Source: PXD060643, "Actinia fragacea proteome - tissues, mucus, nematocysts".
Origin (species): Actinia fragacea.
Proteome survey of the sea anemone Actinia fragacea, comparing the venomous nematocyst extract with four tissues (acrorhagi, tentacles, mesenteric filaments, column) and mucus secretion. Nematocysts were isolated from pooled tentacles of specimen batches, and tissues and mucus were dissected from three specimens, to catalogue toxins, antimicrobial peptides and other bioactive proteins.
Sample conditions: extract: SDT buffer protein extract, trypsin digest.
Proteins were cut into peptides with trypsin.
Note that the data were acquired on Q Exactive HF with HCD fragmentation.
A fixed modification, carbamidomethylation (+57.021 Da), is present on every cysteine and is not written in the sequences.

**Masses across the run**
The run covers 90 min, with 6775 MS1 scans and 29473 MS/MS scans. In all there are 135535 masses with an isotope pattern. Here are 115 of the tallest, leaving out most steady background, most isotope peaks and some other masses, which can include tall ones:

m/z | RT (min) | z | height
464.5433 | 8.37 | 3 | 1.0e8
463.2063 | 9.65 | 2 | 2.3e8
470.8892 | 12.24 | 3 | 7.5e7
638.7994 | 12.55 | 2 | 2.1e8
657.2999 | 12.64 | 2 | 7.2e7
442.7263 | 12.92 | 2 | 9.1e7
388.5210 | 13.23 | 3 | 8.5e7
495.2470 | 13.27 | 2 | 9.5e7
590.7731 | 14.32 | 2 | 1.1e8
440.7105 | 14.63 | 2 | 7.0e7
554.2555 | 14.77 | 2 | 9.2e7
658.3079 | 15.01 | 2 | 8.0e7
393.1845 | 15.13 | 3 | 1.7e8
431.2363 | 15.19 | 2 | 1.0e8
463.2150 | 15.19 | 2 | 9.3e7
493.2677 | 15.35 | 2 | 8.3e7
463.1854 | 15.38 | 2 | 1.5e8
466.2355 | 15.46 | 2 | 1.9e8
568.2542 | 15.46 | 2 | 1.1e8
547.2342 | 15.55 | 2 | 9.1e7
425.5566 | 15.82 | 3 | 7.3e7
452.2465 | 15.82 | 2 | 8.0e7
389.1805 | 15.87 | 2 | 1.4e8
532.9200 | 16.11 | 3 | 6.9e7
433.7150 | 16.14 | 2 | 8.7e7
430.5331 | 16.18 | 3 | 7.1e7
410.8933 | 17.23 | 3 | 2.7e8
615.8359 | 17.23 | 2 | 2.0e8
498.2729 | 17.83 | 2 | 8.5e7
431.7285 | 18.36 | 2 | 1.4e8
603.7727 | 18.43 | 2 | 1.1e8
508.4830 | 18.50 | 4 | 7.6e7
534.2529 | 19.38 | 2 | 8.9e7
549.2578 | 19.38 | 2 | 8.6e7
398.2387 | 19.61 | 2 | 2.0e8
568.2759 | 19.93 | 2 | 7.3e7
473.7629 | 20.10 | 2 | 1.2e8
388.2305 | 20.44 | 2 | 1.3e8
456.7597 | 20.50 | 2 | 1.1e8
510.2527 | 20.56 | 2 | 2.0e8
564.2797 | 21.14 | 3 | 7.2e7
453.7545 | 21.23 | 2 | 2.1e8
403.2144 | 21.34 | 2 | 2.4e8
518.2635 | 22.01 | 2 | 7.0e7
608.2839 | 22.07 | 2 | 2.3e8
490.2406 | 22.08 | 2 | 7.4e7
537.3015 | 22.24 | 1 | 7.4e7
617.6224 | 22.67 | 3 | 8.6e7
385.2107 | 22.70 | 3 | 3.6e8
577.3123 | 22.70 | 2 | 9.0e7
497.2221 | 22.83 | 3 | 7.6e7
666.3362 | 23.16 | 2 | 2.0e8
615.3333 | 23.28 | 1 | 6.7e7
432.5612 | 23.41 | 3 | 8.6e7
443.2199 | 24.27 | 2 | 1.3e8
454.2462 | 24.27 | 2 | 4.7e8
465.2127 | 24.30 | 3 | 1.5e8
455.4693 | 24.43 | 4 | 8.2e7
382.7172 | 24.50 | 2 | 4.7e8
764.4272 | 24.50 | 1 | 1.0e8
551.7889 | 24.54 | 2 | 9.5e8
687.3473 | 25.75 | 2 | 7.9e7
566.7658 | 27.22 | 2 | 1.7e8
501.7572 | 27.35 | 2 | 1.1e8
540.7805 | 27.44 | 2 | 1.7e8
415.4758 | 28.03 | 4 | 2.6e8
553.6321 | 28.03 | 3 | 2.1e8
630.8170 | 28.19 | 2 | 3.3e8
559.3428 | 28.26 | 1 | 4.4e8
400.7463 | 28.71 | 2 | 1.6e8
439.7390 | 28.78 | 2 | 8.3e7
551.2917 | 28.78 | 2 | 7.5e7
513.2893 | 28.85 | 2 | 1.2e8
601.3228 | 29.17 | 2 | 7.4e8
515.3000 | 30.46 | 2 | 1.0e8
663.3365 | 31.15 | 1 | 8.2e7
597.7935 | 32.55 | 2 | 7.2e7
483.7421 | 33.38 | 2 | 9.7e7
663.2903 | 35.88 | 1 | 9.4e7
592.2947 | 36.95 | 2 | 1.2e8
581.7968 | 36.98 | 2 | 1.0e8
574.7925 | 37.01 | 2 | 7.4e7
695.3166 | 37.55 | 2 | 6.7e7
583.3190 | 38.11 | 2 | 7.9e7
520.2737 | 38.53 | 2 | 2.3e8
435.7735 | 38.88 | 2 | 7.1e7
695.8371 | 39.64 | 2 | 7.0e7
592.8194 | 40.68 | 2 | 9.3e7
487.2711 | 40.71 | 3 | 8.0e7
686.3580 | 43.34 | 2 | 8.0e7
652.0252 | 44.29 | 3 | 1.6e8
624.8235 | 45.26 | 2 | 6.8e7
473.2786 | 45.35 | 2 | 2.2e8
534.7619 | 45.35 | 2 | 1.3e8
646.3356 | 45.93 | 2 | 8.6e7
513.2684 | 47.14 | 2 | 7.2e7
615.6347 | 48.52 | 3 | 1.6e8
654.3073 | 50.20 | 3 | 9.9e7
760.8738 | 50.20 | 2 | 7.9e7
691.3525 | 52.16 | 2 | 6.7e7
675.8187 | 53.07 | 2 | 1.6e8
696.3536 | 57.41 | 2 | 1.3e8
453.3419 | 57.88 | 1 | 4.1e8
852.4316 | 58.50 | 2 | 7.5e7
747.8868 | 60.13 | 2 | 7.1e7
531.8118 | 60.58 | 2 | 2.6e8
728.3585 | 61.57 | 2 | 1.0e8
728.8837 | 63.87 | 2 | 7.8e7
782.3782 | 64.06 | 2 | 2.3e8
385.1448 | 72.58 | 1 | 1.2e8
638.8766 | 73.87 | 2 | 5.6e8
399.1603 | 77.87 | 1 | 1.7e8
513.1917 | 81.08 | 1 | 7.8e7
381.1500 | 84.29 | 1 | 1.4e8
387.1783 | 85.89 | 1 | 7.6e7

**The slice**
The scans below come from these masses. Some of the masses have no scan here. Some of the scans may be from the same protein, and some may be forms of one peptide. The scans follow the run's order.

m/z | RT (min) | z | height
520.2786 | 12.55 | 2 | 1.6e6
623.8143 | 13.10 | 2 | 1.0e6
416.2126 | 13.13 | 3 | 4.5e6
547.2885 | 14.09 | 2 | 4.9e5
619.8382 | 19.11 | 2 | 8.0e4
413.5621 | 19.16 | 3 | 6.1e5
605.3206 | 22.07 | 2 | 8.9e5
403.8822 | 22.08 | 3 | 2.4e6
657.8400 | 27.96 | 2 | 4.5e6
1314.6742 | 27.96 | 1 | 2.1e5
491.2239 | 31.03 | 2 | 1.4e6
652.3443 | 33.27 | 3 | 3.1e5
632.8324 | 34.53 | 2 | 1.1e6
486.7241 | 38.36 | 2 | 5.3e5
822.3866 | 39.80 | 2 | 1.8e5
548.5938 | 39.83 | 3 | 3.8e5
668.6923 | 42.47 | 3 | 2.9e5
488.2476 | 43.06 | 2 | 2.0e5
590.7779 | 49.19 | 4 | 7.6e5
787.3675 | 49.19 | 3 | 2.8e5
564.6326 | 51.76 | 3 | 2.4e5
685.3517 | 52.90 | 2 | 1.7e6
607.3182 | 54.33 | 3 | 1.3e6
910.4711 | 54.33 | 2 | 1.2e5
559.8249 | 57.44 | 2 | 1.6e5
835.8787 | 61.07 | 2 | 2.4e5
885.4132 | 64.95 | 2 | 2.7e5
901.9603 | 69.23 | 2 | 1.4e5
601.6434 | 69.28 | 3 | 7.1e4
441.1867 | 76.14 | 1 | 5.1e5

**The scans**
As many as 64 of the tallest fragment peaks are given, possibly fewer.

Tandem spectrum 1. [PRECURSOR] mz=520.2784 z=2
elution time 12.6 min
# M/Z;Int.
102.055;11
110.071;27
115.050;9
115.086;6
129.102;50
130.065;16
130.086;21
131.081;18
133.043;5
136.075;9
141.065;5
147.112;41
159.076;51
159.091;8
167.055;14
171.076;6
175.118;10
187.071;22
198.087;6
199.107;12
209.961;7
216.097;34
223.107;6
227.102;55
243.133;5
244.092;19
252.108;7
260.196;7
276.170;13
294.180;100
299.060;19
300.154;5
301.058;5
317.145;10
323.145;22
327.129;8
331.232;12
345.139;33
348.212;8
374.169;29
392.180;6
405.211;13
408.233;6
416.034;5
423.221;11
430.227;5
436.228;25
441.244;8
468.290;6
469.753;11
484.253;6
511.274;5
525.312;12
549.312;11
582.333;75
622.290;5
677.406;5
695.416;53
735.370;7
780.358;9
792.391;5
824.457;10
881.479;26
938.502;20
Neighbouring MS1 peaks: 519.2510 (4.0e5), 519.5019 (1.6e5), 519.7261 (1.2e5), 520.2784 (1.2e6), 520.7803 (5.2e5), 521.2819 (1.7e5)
Peak annotations: none
Shortlist: none found

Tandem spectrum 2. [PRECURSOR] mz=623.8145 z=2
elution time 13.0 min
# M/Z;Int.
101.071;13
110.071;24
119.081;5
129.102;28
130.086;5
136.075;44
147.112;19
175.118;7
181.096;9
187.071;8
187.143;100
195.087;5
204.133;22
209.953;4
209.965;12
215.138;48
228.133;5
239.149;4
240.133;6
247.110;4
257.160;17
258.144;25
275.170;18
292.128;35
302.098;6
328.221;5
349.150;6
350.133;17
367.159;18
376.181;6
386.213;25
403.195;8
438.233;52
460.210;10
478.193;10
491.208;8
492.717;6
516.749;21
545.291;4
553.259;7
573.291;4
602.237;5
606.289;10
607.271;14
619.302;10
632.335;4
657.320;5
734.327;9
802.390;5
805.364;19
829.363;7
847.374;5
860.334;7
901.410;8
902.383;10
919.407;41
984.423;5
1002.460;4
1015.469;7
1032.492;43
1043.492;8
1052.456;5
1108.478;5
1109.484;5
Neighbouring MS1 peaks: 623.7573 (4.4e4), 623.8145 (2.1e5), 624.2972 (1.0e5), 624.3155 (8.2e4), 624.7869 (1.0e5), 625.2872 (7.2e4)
Peak annotations:
ion	m/z
y1-H2O	129.102
y1-NH3	130.086
y1	147.112
internal-AD	187.071
a2	187.143
y2	204.133
b2	215.138
internal-LN	228.133
b3	328.221
y4	376.181
y9^2	460.210
y5	491.208
y10^2	516.749
y11^2	573.291
y6	619.302
y7	734.327
y8	805.364
y9-NH3	902.383
y9	919.407
y10-NH3	1015.469
y10	1032.492
b10	1043.492
Shortlist:
#1 TILNADKDGDGK	0.99

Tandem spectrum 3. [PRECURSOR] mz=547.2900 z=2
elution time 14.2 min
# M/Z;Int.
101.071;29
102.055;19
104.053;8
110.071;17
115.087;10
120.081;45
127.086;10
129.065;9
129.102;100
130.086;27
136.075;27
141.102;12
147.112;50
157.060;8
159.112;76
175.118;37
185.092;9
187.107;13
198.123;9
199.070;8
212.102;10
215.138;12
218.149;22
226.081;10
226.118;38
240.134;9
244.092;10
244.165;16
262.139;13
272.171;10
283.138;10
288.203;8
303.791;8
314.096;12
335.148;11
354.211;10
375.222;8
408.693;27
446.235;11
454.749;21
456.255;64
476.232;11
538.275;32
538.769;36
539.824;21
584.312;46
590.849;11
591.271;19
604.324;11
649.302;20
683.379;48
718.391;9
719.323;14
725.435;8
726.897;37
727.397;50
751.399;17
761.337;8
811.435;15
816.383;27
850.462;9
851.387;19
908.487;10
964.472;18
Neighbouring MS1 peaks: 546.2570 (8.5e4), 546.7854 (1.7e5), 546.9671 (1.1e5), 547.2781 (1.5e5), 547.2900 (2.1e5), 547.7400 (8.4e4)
Peak annotations:
ion	m/z
a2	101.071
b2	129.065
y1	175.118
internal-AGP	226.118
y2	272.171
b4	283.138
y8-NH3^2	446.235
y8^2	454.749
y4	456.255
y5	584.312
y6	683.379
y7	811.435
y8	908.487
Shortlist:
#1 GAGPQVQPSPR	0.99

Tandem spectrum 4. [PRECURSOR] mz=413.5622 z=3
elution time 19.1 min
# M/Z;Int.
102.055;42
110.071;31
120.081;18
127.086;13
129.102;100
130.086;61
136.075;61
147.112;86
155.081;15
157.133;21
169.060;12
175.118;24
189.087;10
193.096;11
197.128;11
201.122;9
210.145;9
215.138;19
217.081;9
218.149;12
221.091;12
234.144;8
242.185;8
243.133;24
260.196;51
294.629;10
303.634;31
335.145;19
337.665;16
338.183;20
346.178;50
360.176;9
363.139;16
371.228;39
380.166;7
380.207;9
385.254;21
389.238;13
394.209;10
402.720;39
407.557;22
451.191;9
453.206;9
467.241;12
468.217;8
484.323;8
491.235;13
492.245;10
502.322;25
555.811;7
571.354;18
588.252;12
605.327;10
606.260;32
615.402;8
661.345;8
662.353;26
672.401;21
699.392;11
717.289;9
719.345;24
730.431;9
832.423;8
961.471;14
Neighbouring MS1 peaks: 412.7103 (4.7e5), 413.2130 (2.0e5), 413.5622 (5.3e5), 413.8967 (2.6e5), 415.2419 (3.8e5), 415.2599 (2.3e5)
Peak annotations:
ion	m/z
a1	102.055
immonium H	110.071
y1-H2O	129.102
y1-NH3	130.086
y1	147.112
b2-H2O	169.060
internal-LE-CO	215.138
y2-H2O	242.185
internal-LE	243.133
y2	260.196
b6-H2O^2	303.634
b7-H2O^2	360.176
b4-H2O	363.139
y3-H2O	371.228
y3	389.238
parent-H2O^3	407.557
b5-H2O	491.235
y4	502.322
b6-H2O	606.260
y5	615.402
b7-H2O	719.345
y6	730.431
b8-H2O	832.423
b9-H2O	961.471
Shortlist:
#1 EGGHKDLLEIK	0.99

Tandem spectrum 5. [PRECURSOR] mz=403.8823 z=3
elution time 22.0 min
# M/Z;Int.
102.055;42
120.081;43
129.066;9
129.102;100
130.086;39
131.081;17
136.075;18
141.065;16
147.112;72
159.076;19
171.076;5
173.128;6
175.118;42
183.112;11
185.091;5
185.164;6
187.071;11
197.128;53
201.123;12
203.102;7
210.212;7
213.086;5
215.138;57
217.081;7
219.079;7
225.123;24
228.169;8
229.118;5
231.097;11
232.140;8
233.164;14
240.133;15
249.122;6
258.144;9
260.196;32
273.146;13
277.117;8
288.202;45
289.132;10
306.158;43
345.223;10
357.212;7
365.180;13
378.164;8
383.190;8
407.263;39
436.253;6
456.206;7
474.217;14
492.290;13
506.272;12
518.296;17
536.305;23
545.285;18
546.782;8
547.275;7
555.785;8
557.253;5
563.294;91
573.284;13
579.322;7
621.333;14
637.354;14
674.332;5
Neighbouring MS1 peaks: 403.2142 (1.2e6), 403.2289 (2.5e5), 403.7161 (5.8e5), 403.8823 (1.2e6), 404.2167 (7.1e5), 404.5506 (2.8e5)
Peak annotations:
ion	m/z
immonium E	102.055
immonium F	120.081
y1-H2O	129.102
y1-NH3	130.086
y1	147.112
b2	228.169
y2	260.196
b3	357.212
internal-TEF	378.164
y3	407.263
internal-KETD	474.217
y4-H2O	518.296
y4	536.305
y9-H2O^2	546.782
y9-NH3^2	547.275
y9^2	555.785
b5	573.284
y5	637.354
b6	674.332
Shortlist:
#1 VKETDTEFLK	0.99

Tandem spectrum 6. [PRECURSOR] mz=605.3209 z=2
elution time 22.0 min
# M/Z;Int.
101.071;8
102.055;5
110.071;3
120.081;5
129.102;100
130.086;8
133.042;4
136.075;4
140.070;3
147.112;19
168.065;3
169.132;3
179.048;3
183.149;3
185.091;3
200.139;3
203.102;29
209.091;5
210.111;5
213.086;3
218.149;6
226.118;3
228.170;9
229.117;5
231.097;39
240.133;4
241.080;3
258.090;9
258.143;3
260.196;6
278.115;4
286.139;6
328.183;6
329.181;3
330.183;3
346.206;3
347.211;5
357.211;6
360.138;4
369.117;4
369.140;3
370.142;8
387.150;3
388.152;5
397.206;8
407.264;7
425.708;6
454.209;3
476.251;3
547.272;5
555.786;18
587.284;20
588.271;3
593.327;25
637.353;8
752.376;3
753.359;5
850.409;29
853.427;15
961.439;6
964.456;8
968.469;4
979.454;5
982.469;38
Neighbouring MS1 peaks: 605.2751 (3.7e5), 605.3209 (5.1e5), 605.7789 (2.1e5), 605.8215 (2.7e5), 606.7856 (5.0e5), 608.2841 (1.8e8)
Same neutral mass as scan 5, at another charge and at about the same time. The peaks in common include scan 5's b2, b3, y1, y2, y3, y5 and y9^2.
Peak annotations:
ion	m/z
immonium E	102.055
immonium F	120.081
y1-H2O	129.102
y1-NH3	130.086
y1	147.112
b2	228.170
y2	260.196
b3	357.211
y3	407.264
y9-NH3^2	547.272
y9^2	555.786
y5	637.353
y6	752.376
y7	853.427
y8-H2O	964.456
y8	982.469
Shortlist:
#1 VKETDTEFLK	0.99

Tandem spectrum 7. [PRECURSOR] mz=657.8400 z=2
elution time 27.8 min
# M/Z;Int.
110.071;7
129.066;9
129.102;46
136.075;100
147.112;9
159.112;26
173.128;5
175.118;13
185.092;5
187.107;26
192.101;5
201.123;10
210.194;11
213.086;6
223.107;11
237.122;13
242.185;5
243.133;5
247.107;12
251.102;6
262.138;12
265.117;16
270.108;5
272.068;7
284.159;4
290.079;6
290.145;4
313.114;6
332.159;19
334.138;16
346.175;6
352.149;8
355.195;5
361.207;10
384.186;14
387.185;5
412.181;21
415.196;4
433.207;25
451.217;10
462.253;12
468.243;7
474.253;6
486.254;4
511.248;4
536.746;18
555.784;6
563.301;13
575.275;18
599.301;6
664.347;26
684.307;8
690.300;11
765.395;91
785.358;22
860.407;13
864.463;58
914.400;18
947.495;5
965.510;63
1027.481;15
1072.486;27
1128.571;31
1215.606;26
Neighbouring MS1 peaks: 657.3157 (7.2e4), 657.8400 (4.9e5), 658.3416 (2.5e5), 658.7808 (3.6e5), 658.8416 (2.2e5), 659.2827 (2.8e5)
Peak annotations:
ion	m/z
y1-H2O	129.102
immonium Y	136.075
y1	147.112
a2	159.112
internal-TV-CO	173.128
b2	187.107
internal-TV	201.123
internal-SY-CO	223.107
internal-YT-CO	237.122
internal-YT-H2O	247.107
internal-SY	251.102
y2	262.138
internal-YT	265.117
b3-H2O	332.159
internal-SYT-H2O	334.138
internal-SYT	352.149
y3	361.207
b4-H2O	433.207
b4	451.217
y4	462.253
y9-H2O^2	474.253
y10-H2O^2	555.784
y5	563.301
y11-H2O^2	599.301
y6	664.347
y7	765.395
y8	864.463
y9-H2O	947.495
y9	965.510
y10	1128.571
y11	1215.606
Shortlist:
#1 VSYTVTTTTVDK	0.99

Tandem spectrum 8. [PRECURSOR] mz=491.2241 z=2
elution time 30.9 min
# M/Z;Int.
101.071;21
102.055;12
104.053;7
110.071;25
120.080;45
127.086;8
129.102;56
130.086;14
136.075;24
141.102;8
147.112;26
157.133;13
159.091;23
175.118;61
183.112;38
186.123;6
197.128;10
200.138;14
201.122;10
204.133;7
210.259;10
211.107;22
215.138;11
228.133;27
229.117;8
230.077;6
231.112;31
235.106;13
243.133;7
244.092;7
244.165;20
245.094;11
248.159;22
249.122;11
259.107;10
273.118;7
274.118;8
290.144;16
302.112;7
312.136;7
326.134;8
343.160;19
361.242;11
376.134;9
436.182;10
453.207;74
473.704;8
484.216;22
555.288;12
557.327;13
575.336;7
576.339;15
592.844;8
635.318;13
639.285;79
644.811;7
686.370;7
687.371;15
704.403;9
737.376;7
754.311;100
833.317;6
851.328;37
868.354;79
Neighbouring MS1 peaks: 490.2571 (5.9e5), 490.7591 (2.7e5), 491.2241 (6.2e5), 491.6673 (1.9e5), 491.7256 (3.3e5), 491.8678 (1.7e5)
Peak annotations:
ion	m/z
immonium Y	136.075
immonium W	159.091
y1	175.118
a2	200.138
b2-NH3	211.107
b2	228.133
internal-ND	230.077
y2-NH3	273.118
internal-DW-CO	274.118
y2	290.144
internal-DW	302.112
b3-NH3	326.134
b3	343.160
y3-NH3	436.182
y3	453.207
y4	639.285
y5	754.311
y6-NH3	851.328
y6	868.354
Shortlist:
#1 LNDWYDR	0.99

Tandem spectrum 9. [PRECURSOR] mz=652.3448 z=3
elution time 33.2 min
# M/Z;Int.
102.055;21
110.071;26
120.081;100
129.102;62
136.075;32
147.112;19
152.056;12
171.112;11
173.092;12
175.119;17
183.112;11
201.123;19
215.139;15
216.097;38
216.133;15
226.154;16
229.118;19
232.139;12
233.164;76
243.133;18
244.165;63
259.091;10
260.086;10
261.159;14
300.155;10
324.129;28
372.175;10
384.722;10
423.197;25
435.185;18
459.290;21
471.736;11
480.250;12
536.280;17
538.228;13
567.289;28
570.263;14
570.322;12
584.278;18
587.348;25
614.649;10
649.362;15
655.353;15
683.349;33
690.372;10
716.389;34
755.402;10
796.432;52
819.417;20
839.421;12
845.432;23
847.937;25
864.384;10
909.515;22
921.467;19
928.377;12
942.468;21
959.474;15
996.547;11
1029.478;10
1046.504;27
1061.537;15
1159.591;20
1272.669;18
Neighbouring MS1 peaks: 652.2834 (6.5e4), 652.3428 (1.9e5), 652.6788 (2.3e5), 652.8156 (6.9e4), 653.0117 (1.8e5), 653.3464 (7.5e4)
Peak annotations: none
Shortlist: none found

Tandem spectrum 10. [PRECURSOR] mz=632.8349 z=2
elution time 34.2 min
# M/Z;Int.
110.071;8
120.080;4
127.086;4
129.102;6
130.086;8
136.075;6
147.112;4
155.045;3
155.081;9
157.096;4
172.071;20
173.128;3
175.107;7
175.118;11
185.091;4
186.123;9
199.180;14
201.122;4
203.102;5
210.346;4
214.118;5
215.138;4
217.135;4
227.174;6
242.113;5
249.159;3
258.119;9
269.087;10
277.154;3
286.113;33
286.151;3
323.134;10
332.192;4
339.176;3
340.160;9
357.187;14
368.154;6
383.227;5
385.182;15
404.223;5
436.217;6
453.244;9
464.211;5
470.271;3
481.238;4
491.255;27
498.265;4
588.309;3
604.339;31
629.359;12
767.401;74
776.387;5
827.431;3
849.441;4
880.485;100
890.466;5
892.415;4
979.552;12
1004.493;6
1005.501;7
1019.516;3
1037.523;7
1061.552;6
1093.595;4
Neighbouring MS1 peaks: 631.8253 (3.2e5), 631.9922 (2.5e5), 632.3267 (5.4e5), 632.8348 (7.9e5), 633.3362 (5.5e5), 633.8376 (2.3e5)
Peak annotations:
ion	m/z
immonium Y	136.075
b2-NH3	155.045
b2	172.071
internal-IS-CO	173.128
y1	175.118
internal-NV-CO	186.123
internal-IS	201.122
internal-NV	214.118
internal-LY-CO	249.159
a3	258.119
b3-NH3	269.087
internal-LY	277.154
b3	286.113
y2-NH3	286.151
a4	357.187
b4-NH3	368.154
b4	385.182
y3	404.223
a5	470.271
b5-NH3	481.238
y4	491.255
b5	498.265
y5	604.339
y6	767.401
y7	880.485
y8	979.552
y9	1093.595
Shortlist:
#1 GNNVLYISTQR	0.99

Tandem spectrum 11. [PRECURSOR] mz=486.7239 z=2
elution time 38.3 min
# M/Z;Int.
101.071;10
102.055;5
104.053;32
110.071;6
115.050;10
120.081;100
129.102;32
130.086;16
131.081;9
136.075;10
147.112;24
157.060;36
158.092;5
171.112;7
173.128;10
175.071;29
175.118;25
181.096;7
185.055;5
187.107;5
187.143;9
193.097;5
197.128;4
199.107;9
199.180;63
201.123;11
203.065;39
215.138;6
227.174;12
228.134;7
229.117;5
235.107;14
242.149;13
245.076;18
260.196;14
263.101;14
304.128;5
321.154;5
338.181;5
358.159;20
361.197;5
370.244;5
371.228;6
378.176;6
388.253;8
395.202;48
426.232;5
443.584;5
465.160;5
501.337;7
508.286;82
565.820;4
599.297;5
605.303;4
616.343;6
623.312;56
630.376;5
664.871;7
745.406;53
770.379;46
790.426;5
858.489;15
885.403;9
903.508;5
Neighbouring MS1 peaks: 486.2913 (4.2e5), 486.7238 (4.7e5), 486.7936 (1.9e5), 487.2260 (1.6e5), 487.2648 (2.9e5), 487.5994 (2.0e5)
Peak annotations:
ion	m/z
immonium F	120.081
immonium Y	136.075
y1-NH3	158.092
y1	175.118
b2	235.107
b4	465.160
y4	508.286
y5-H2O	605.303
y5	623.312
y7	885.403
Shortlist:
#1 SFDDYGIR	0.80

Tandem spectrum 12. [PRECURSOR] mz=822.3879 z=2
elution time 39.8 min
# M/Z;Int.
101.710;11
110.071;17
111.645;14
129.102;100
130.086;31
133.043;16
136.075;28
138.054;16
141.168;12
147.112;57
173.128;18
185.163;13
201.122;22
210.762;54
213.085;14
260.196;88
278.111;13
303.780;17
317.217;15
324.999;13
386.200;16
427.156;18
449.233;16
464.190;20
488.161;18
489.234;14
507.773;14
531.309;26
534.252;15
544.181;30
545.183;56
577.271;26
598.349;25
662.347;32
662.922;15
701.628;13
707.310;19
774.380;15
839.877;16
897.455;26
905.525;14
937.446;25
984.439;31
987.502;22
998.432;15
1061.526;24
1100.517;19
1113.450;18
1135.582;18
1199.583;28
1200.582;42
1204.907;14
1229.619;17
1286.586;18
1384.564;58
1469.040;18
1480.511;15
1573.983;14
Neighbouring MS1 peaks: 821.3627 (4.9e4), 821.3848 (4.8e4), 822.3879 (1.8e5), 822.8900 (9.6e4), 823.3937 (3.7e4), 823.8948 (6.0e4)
Peak annotations:
ion	m/z
y1-H2O	129.102
y1-NH3	130.086
immonium Y	136.075
y1	147.112
y2	260.196
y5	531.309
b6	707.310
y7	774.380
y8	937.446
b8	998.432
y9	1100.517
b9	1113.450
y10	1286.586
b12	1384.564
Shortlist:
#1 KGGDWYYQDGVDIK	0.99

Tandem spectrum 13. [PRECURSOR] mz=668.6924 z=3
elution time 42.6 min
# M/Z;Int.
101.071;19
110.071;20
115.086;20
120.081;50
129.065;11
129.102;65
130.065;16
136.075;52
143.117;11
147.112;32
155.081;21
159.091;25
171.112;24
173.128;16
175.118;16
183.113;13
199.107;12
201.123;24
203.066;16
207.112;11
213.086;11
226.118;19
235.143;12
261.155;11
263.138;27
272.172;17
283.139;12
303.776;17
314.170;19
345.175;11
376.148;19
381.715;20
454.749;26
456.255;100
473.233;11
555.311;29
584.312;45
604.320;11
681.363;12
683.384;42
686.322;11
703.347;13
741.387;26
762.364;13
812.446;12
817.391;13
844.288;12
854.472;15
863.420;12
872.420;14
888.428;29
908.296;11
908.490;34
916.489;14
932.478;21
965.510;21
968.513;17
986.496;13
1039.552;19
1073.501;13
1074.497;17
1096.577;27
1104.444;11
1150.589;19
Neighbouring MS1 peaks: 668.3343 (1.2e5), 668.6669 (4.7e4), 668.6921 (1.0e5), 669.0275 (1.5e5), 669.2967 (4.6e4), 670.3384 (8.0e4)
Relative to scan 3, this peptide measures about 910.49 Da heavier. Recurring here: scan 3's y1, y2, y4, y5, y6, y8 and y8^2. Shifted by that mass: that scan's b2 to 1039.552 (b10 here).
Peak annotations:
ion	m/z
immonium Q	101.071
immonium W	159.091
y1	175.118
b2-NH3	199.107
internal-AGP	226.118
y2	272.172
internal-GPQ	283.139
b3	345.175
y8^2	454.749
y4	456.255
b5	555.311
y5	584.312
y6	683.384
b6	741.387
b7	854.472
y8	908.490
y9	965.510
b9	968.513
b10	1039.552
b11	1096.577
y12	1150.589
Shortlist:
#1 KSEPIWLGGAGPQVQPSPR	0.99

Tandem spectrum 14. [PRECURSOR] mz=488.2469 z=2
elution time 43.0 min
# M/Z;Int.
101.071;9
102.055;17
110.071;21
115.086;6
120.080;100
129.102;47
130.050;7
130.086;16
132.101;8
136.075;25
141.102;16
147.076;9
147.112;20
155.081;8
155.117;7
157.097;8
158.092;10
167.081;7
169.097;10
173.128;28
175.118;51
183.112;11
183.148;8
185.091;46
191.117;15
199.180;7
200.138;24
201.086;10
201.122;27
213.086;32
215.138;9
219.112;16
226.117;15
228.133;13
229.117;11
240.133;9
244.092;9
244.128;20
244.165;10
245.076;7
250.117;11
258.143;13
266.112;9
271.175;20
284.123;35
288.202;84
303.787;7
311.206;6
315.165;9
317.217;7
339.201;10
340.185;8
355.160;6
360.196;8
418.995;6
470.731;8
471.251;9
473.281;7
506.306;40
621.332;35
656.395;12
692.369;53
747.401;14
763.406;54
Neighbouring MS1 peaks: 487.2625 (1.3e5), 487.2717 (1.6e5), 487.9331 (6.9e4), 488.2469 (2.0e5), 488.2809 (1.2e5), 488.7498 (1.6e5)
Peak annotations:
ion	m/z
immonium F	120.080
y1-NH3	158.092
y1	175.118
a2	185.091
b2	213.086
internal-PAA	240.133
b3-H2O	266.112
b3	284.123
b4	355.160
y4	506.306
y5	621.332
y6	692.369
y7	763.406
Shortlist:
#1 DPAADFLAR	0.98

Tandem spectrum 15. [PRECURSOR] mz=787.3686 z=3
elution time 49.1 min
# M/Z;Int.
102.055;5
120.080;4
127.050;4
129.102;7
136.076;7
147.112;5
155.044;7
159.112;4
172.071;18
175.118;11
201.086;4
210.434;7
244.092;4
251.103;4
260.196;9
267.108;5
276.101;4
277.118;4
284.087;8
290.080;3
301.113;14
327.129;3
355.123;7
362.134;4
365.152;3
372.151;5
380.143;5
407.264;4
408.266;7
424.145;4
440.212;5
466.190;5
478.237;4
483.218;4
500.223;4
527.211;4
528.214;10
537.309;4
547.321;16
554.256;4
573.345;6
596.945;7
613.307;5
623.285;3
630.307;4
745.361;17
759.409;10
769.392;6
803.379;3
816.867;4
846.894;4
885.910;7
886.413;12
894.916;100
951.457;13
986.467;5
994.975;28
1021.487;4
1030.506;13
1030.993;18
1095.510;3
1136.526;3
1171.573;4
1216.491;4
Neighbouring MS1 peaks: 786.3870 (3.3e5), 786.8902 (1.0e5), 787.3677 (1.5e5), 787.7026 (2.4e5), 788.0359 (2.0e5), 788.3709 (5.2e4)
Peak annotations:
ion	m/z
immonium E	102.055
immonium F	120.080
b2-NH3	155.044
b2	172.071
y1	175.118
internal-EA	201.086
internal-NE	244.092
b3-NH3	284.087
b3	301.113
b4-NH3	355.123
b4	372.151
b6-H2O	554.256
y4	573.345
y10^2	630.307
y12^2	745.361
y6	759.409
y15-H2O^2	885.910
y15-H2O^2 iso1	886.413
y15^2	894.916
y16^2	951.457
y17-NH3^2	986.467
y17^2	994.975
Shortlist:
#1 GNEASLPSDMVTHFDADEIRR	0.99

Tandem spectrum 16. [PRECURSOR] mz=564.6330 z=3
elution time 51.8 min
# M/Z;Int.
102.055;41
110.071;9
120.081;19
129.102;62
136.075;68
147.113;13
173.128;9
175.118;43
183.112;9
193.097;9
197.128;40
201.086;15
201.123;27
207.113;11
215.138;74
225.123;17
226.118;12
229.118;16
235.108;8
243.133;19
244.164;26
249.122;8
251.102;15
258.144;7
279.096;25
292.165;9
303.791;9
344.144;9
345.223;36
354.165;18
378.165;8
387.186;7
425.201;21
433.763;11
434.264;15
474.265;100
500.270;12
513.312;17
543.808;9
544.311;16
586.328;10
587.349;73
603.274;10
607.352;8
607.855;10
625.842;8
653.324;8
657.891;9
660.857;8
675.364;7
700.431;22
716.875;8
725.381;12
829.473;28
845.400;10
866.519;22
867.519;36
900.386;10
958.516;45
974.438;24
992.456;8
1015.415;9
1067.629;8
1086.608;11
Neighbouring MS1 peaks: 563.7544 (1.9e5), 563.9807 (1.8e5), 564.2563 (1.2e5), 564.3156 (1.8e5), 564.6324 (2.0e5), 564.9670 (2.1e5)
Peak annotations:
ion	m/z
a1	102.055
immonium Y	136.075
y1	175.118
internal-EA	201.086
internal-AY-CO	207.113
a2	215.138
b2-H2O	225.123
internal-AY	235.108
b2	243.133
internal-KE	258.144
internal-YK	292.165
y3	345.223
b3-H2O	354.165
internal-KEE	387.186
b4-H2O	425.201
y4	474.265
internal-KEEI	500.270
y9^2	543.808
y5	587.349
y11^2	660.857
y6	700.431
y12^2	725.381
y7	829.473
b7-H2O	845.400
y8	958.516
b8-H2O	974.438
b8	992.456
y9	1086.608
Shortlist:
#1 ELEAYKEEIIEAVR	0.99

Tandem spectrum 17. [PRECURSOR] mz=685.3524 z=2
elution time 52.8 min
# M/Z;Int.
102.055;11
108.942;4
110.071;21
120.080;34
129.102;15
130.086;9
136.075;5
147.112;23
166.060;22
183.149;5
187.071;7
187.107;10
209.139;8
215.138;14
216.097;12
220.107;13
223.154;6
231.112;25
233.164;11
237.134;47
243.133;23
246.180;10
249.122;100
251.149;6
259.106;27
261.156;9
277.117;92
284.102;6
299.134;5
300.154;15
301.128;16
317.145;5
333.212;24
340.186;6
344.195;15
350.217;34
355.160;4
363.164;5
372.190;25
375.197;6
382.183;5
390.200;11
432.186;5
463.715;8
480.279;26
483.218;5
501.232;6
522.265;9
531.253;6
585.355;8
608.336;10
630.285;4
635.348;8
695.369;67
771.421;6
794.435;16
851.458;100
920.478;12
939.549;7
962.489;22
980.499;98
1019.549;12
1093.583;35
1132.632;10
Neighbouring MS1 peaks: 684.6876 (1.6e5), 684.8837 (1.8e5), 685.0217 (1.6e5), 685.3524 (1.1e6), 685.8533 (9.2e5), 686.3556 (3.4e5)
Peak annotations:
ion	m/z
a1	102.055
immonium F	120.080
y1-H2O	129.102
y1-NH3	130.086
y1	147.112
internal-EG	187.071
internal-VS	187.107
internal-IE-CO	215.138
internal-SQ	216.097
internal-IE	243.133
y2	246.180
a2	249.122
b2-H2O	259.106
b2	277.117
internal-IEG	300.154
y3	333.212
internal-SQF	363.164
b3-H2O	372.190
b3	390.200
y4	480.279
b4-H2O	501.232
y5	608.336
y6	695.369
y7	794.435
y8	851.458
y9-H2O	962.489
y9	980.499
y10	1093.583
Shortlist:
#1 EFIEGVSQFSVK	0.99

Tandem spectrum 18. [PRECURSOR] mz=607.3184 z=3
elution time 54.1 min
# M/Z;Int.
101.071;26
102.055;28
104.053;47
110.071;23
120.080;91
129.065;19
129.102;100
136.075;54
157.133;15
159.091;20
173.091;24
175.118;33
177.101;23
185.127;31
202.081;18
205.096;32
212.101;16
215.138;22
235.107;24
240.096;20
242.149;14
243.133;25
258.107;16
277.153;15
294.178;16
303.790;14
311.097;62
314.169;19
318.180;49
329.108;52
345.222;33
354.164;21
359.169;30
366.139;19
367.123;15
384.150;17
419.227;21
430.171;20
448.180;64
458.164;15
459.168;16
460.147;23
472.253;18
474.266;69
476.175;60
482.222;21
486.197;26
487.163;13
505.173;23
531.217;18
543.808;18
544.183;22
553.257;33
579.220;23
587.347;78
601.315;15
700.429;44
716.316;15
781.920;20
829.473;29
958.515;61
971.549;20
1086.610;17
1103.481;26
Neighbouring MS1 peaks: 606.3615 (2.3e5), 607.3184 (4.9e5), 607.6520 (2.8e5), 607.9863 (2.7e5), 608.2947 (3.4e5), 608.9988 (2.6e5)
Relative to scan 16, this peptide measures about 128.06 Da heavier. Shared peaks include scan 16's y3, y4, y5, y6, y7, y8, y9 and y9^2.
Peak annotations:
ion	m/z
a1	101.071
immonium E	102.055
immonium Y	136.075
y1	175.118
b2-H2O	240.096
b2	258.107
y5^2	294.178
internal-LEA	314.169
y3	345.222
b3-NH3	354.164
y4	474.266
b4-H2O	482.222
y9^2	543.808
b5-H2O	553.257
y5	587.347
parent-H2O^3	601.315
y6	700.429
b6-H2O	716.316
y13^2	781.920
y7	829.473
y8	958.515
y9	1086.610
b9-NH3	1103.481
Shortlist:
#1 QELEAYKEEIIEAVR	0.99

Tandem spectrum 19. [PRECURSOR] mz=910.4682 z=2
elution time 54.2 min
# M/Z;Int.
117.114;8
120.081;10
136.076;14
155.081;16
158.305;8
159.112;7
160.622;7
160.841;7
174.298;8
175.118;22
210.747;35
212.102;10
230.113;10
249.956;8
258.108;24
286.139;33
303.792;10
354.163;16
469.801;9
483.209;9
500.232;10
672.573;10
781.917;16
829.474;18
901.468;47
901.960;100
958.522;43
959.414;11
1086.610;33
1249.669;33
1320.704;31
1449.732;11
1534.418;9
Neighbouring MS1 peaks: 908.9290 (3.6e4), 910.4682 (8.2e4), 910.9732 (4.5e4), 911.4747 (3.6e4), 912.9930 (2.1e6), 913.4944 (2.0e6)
Same neutral mass as scan 18, in a different charge state and at about the same time. Recurring here: that scan's b2, y1, y7, y8, y9 and y13^2.
Peak annotations:
ion	m/z
immonium Y	136.076
y1	175.118
a2	230.113
b2	258.108
b3-NH3	354.163
b4-NH3	483.209
b4	500.232
y13^2	781.917
y7	829.474
parent-H2O^2	901.468
parent-NH3^2	901.960
y8	958.522
y9	1086.610
y10	1249.669
y11	1320.704
y12	1449.732
Shortlist:
#1 QELEAYKEEIIEAVR	0.90

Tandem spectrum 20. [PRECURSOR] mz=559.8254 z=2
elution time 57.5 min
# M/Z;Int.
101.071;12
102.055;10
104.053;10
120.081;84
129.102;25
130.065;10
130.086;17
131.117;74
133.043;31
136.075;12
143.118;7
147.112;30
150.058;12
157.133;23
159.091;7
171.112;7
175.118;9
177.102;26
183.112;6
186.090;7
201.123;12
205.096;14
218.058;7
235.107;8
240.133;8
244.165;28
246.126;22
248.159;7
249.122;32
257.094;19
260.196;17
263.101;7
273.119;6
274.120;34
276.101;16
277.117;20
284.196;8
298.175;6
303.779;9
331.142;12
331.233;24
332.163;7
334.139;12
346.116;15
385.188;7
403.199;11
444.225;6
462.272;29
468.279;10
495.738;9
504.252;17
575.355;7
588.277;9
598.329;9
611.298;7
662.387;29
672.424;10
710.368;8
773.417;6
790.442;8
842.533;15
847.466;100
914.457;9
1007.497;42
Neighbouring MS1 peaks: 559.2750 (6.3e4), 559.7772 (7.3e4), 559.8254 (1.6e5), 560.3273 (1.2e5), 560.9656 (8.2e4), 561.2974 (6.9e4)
Peak annotations:
ion	m/z
immonium E	102.055
immonium F	120.081
y1-H2O	129.102
y1-NH3	130.086
y1	147.112
y2	244.165
a2	249.122
b2	277.117
b3	334.139
y6	672.424
y8	842.533
Shortlist:
#1 FEGITLTIPK	0.75

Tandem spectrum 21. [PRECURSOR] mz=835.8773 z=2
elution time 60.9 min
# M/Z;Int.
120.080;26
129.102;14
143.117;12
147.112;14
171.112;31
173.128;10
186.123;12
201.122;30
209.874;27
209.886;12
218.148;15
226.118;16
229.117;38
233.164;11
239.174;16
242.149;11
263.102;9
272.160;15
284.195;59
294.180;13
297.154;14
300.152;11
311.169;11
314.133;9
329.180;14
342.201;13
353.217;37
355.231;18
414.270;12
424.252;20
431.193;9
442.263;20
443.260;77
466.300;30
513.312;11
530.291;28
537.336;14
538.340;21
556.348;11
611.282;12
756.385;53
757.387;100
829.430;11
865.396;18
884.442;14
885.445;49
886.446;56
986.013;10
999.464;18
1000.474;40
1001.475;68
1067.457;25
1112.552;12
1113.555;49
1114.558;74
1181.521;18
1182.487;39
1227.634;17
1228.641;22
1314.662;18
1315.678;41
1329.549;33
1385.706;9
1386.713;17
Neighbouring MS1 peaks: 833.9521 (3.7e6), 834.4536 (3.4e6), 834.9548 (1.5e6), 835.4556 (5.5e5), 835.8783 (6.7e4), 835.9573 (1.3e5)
Peak annotations:
ion	m/z
immonium F	120.080
y1-H2O	129.102
y1	147.112
a2	201.122
b2	229.117
y2	294.180
b3	342.201
y8	865.396
y10	1067.457
y11	1182.487
y12	1329.549
Shortlist:
#1 IDIFDSDGNGEVDFK	0.99

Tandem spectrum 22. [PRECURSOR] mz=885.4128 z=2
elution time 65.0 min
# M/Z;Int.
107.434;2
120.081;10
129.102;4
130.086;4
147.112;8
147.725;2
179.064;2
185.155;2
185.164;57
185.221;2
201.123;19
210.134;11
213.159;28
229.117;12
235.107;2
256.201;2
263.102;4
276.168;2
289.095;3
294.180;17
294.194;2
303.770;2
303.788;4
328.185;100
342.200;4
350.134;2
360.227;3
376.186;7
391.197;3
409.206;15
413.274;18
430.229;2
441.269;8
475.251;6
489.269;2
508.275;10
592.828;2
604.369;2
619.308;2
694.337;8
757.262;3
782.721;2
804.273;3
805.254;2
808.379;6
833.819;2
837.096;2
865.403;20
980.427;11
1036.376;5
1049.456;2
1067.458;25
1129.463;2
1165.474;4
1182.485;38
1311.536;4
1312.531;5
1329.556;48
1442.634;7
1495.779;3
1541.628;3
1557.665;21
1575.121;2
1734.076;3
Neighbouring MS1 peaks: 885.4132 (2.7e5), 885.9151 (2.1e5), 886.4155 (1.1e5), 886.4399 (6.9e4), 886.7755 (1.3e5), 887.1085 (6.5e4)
Compared with scan 21, the neutral mass is about 99.07 Da heavier. Shared peaks include scan 21's y1, y2, y8, y10, y11 and y12. Shifted by that mass: scan 21's b2 to 328.185 (b3 here), b3 to 441.269 (b4 here).
Peak annotations:
ion	m/z
immonium F	120.081
y1-H2O	129.102
y1-NH3	130.086
y1	147.112
a2	185.164
internal-ID-CO	201.123
b2	213.159
internal-ID	229.117
internal-FD-CO	235.107
internal-FD	263.102
y2-H2O	276.168
y2	294.180
b3	328.185
internal-IDI	342.200
internal-FDS	350.134
internal-DIF	376.186
y3-H2O	391.197
y3	409.206
a4	413.274
b4	441.269
internal-IDIF	489.269
y4	508.275
y5-H2O	619.308
y6	694.337
y7	808.379
y8	865.403
y9	980.427
y10-H2O	1049.456
y10	1067.458
y11	1182.485
y12-H2O	1311.536
y12-NH3	1312.531
y12	1329.556
y13	1442.634
y14	1557.665
Shortlist:
#1 VIDIFDSDGNGEVDFK	0.99

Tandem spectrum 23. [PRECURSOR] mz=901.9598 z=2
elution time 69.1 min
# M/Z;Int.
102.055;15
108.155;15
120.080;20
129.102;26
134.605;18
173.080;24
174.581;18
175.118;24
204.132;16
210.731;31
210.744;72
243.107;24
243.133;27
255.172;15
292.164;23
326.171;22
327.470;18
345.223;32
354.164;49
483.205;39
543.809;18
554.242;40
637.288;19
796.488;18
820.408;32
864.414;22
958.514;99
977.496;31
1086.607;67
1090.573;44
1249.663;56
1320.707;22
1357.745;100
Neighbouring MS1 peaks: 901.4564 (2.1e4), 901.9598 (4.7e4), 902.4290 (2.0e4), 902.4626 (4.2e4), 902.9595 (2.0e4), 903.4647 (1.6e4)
Compared with scan 19, the neutral mass is about 17.02 Da lighter. The peaks in common include scan 19's y1, y8, y9, y10 and y11. Shifted by that mass: scan 19's b4 to 483.205.
Peak annotations:
ion	m/z
immonium E	102.055
y1	175.118
internal-EL	243.133
internal-YK	292.164
a3	326.171
y3	345.223
b3	354.164
b4	483.205
y9^2	543.809
b5	554.242
y8	958.514
y9	1086.607
y10	1249.663
y11	1320.707
Shortlist:
#1 (-17.03)-QELEAYKEEIIEAVR	0.99

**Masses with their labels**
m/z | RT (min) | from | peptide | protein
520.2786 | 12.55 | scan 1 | unknown | -
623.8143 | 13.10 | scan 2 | TILNADKDGDGK | Calcineurin subunit B type 1 (A0A6P8HR40)
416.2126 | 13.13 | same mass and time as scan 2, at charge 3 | TILNADKDGDGK | Calcineurin subunit B type 1 (A0A6P8HR40)
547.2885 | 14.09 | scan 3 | GAGPQVQPSPR | Uncharacterized protein LOC116288480 isoform X1 (A0A6P8H6L8)
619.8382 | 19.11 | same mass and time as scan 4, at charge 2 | EGGHKDLLEIK | Uncharacterized protein LOC116288480 isoform X1 (A0A6P8H6L8)
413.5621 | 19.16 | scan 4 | EGGHKDLLEIK | Uncharacterized protein LOC116288480 isoform X1 (A0A6P8H6L8)
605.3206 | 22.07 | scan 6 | VKETDTEFLK | Uncharacterized protein LOC116288480 isoform X1 (A0A6P8H6L8)
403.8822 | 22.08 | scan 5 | VKETDTEFLK | Uncharacterized protein LOC116288480 isoform X1 (A0A6P8H6L8)
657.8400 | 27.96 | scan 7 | VSYTVTTTTVDK | FK506-binding protein 5-like (A0A6P8HFQ2)
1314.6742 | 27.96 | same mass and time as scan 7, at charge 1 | VSYTVTTTTVDK | FK506-binding protein 5-like (A0A6P8HFQ2)
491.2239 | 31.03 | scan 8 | LNDWYDR | Clathrin light chain (A0A6P8HQW3)
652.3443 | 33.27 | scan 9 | unknown | -
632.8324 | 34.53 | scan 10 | GNNVLYISTQR | U6 snRNA-associated Sm-like protein LSm6 (A0A6P8I7T4)
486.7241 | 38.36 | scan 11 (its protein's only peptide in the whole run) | SFDDYGIR (uncertain) | LEM domain-containing protein 2 (A0A6P8HZ84), if the peptide is right (rests on one peptide)
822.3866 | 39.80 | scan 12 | KGGDWYYQDGVDIK | Uncharacterized protein LOC116288480 isoform X1 (A0A6P8H6L8)
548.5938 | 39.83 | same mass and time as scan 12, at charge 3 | KGGDWYYQDGVDIK | Uncharacterized protein LOC116288480 isoform X1 (A0A6P8H6L8)
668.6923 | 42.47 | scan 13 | KSEPIWLGGAGPQVQPSPR | Uncharacterized protein LOC116288480 isoform X1 (A0A6P8H6L8)
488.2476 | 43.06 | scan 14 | DPAADFLAR | Clathrin light chain (A0A6P8HQW3)
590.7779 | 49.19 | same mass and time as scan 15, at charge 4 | GNEASLPSDMVTHFDADEIRR | Calcineurin subunit B type 1 (A0A6P8HR40)
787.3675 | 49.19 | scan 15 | GNEASLPSDMVTHFDADEIRR | Calcineurin subunit B type 1 (A0A6P8HR40)
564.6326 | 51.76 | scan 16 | ELEAYKEEIIEAVR | Protein enabled homolog isoform X1 (A0A6P8I757)
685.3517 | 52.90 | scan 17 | EFIEGVSQFSVK | Calcineurin subunit B type 1 (A0A6P8HR40)
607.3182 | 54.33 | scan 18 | QELEAYKEEIIEAVR | Protein enabled homolog isoform X1 (A0A6P8I757)
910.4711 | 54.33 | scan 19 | QELEAYKEEIIEAVR | Protein enabled homolog isoform X1 (A0A6P8I757)
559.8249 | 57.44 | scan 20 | FEGITLTIPK (uncertain) | Adrenodoxin-like (A0A6P8IVI2), if the peptide is right
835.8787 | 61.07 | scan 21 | IDIFDSDGNGEVDFK | Calcineurin subunit B type 1 (A0A6P8HR40)
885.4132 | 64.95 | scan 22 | VIDIFDSDGNGEVDFK | Calcineurin subunit B type 1 (A0A6P8HR40)
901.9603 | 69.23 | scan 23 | (-17.03)-QELEAYKEEIIEAVR | Protein enabled homolog isoform X1 (A0A6P8I757)
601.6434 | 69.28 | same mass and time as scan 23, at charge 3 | (-17.03)-QELEAYKEEIIEAVR | Protein enabled homolog isoform X1 (A0A6P8I757)
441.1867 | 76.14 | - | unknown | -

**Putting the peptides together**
- Scans 2, 15, 17, 21 and 22: 5 peptides of Calcineurin subunit B type 1 (LOC116295216, A0A6P8HR40, Actinia tenebrosa). These scans cover residues 2-22, 58-85 and 136-147 of its 170 residues.
- Scans 3, 4, 5, 6, 12 and 13: 5 peptides of Uncharacterized protein LOC116288480 isoform X1 (LOC116288480, A0A6P8H6L8, Actinia tenebrosa). These scans cover residues 109-118, 184-194, 208-221 and 332-350 of its 366 residues.
- Scans 8 and 14: 2 peptides of Clathrin light chain (LOC116291956, A0A6P8HQW3, Actinia tenebrosa). These scans cover residues 18-26 and 124-130 of its 201 residues.
- Scans 16, 18, 19 and 23: 2 peptides of Protein enabled homolog isoform X1 (LOC116299325, A0A6P8I757, Actinia tenebrosa). These scans cover residues 411-425 of its 432 residues.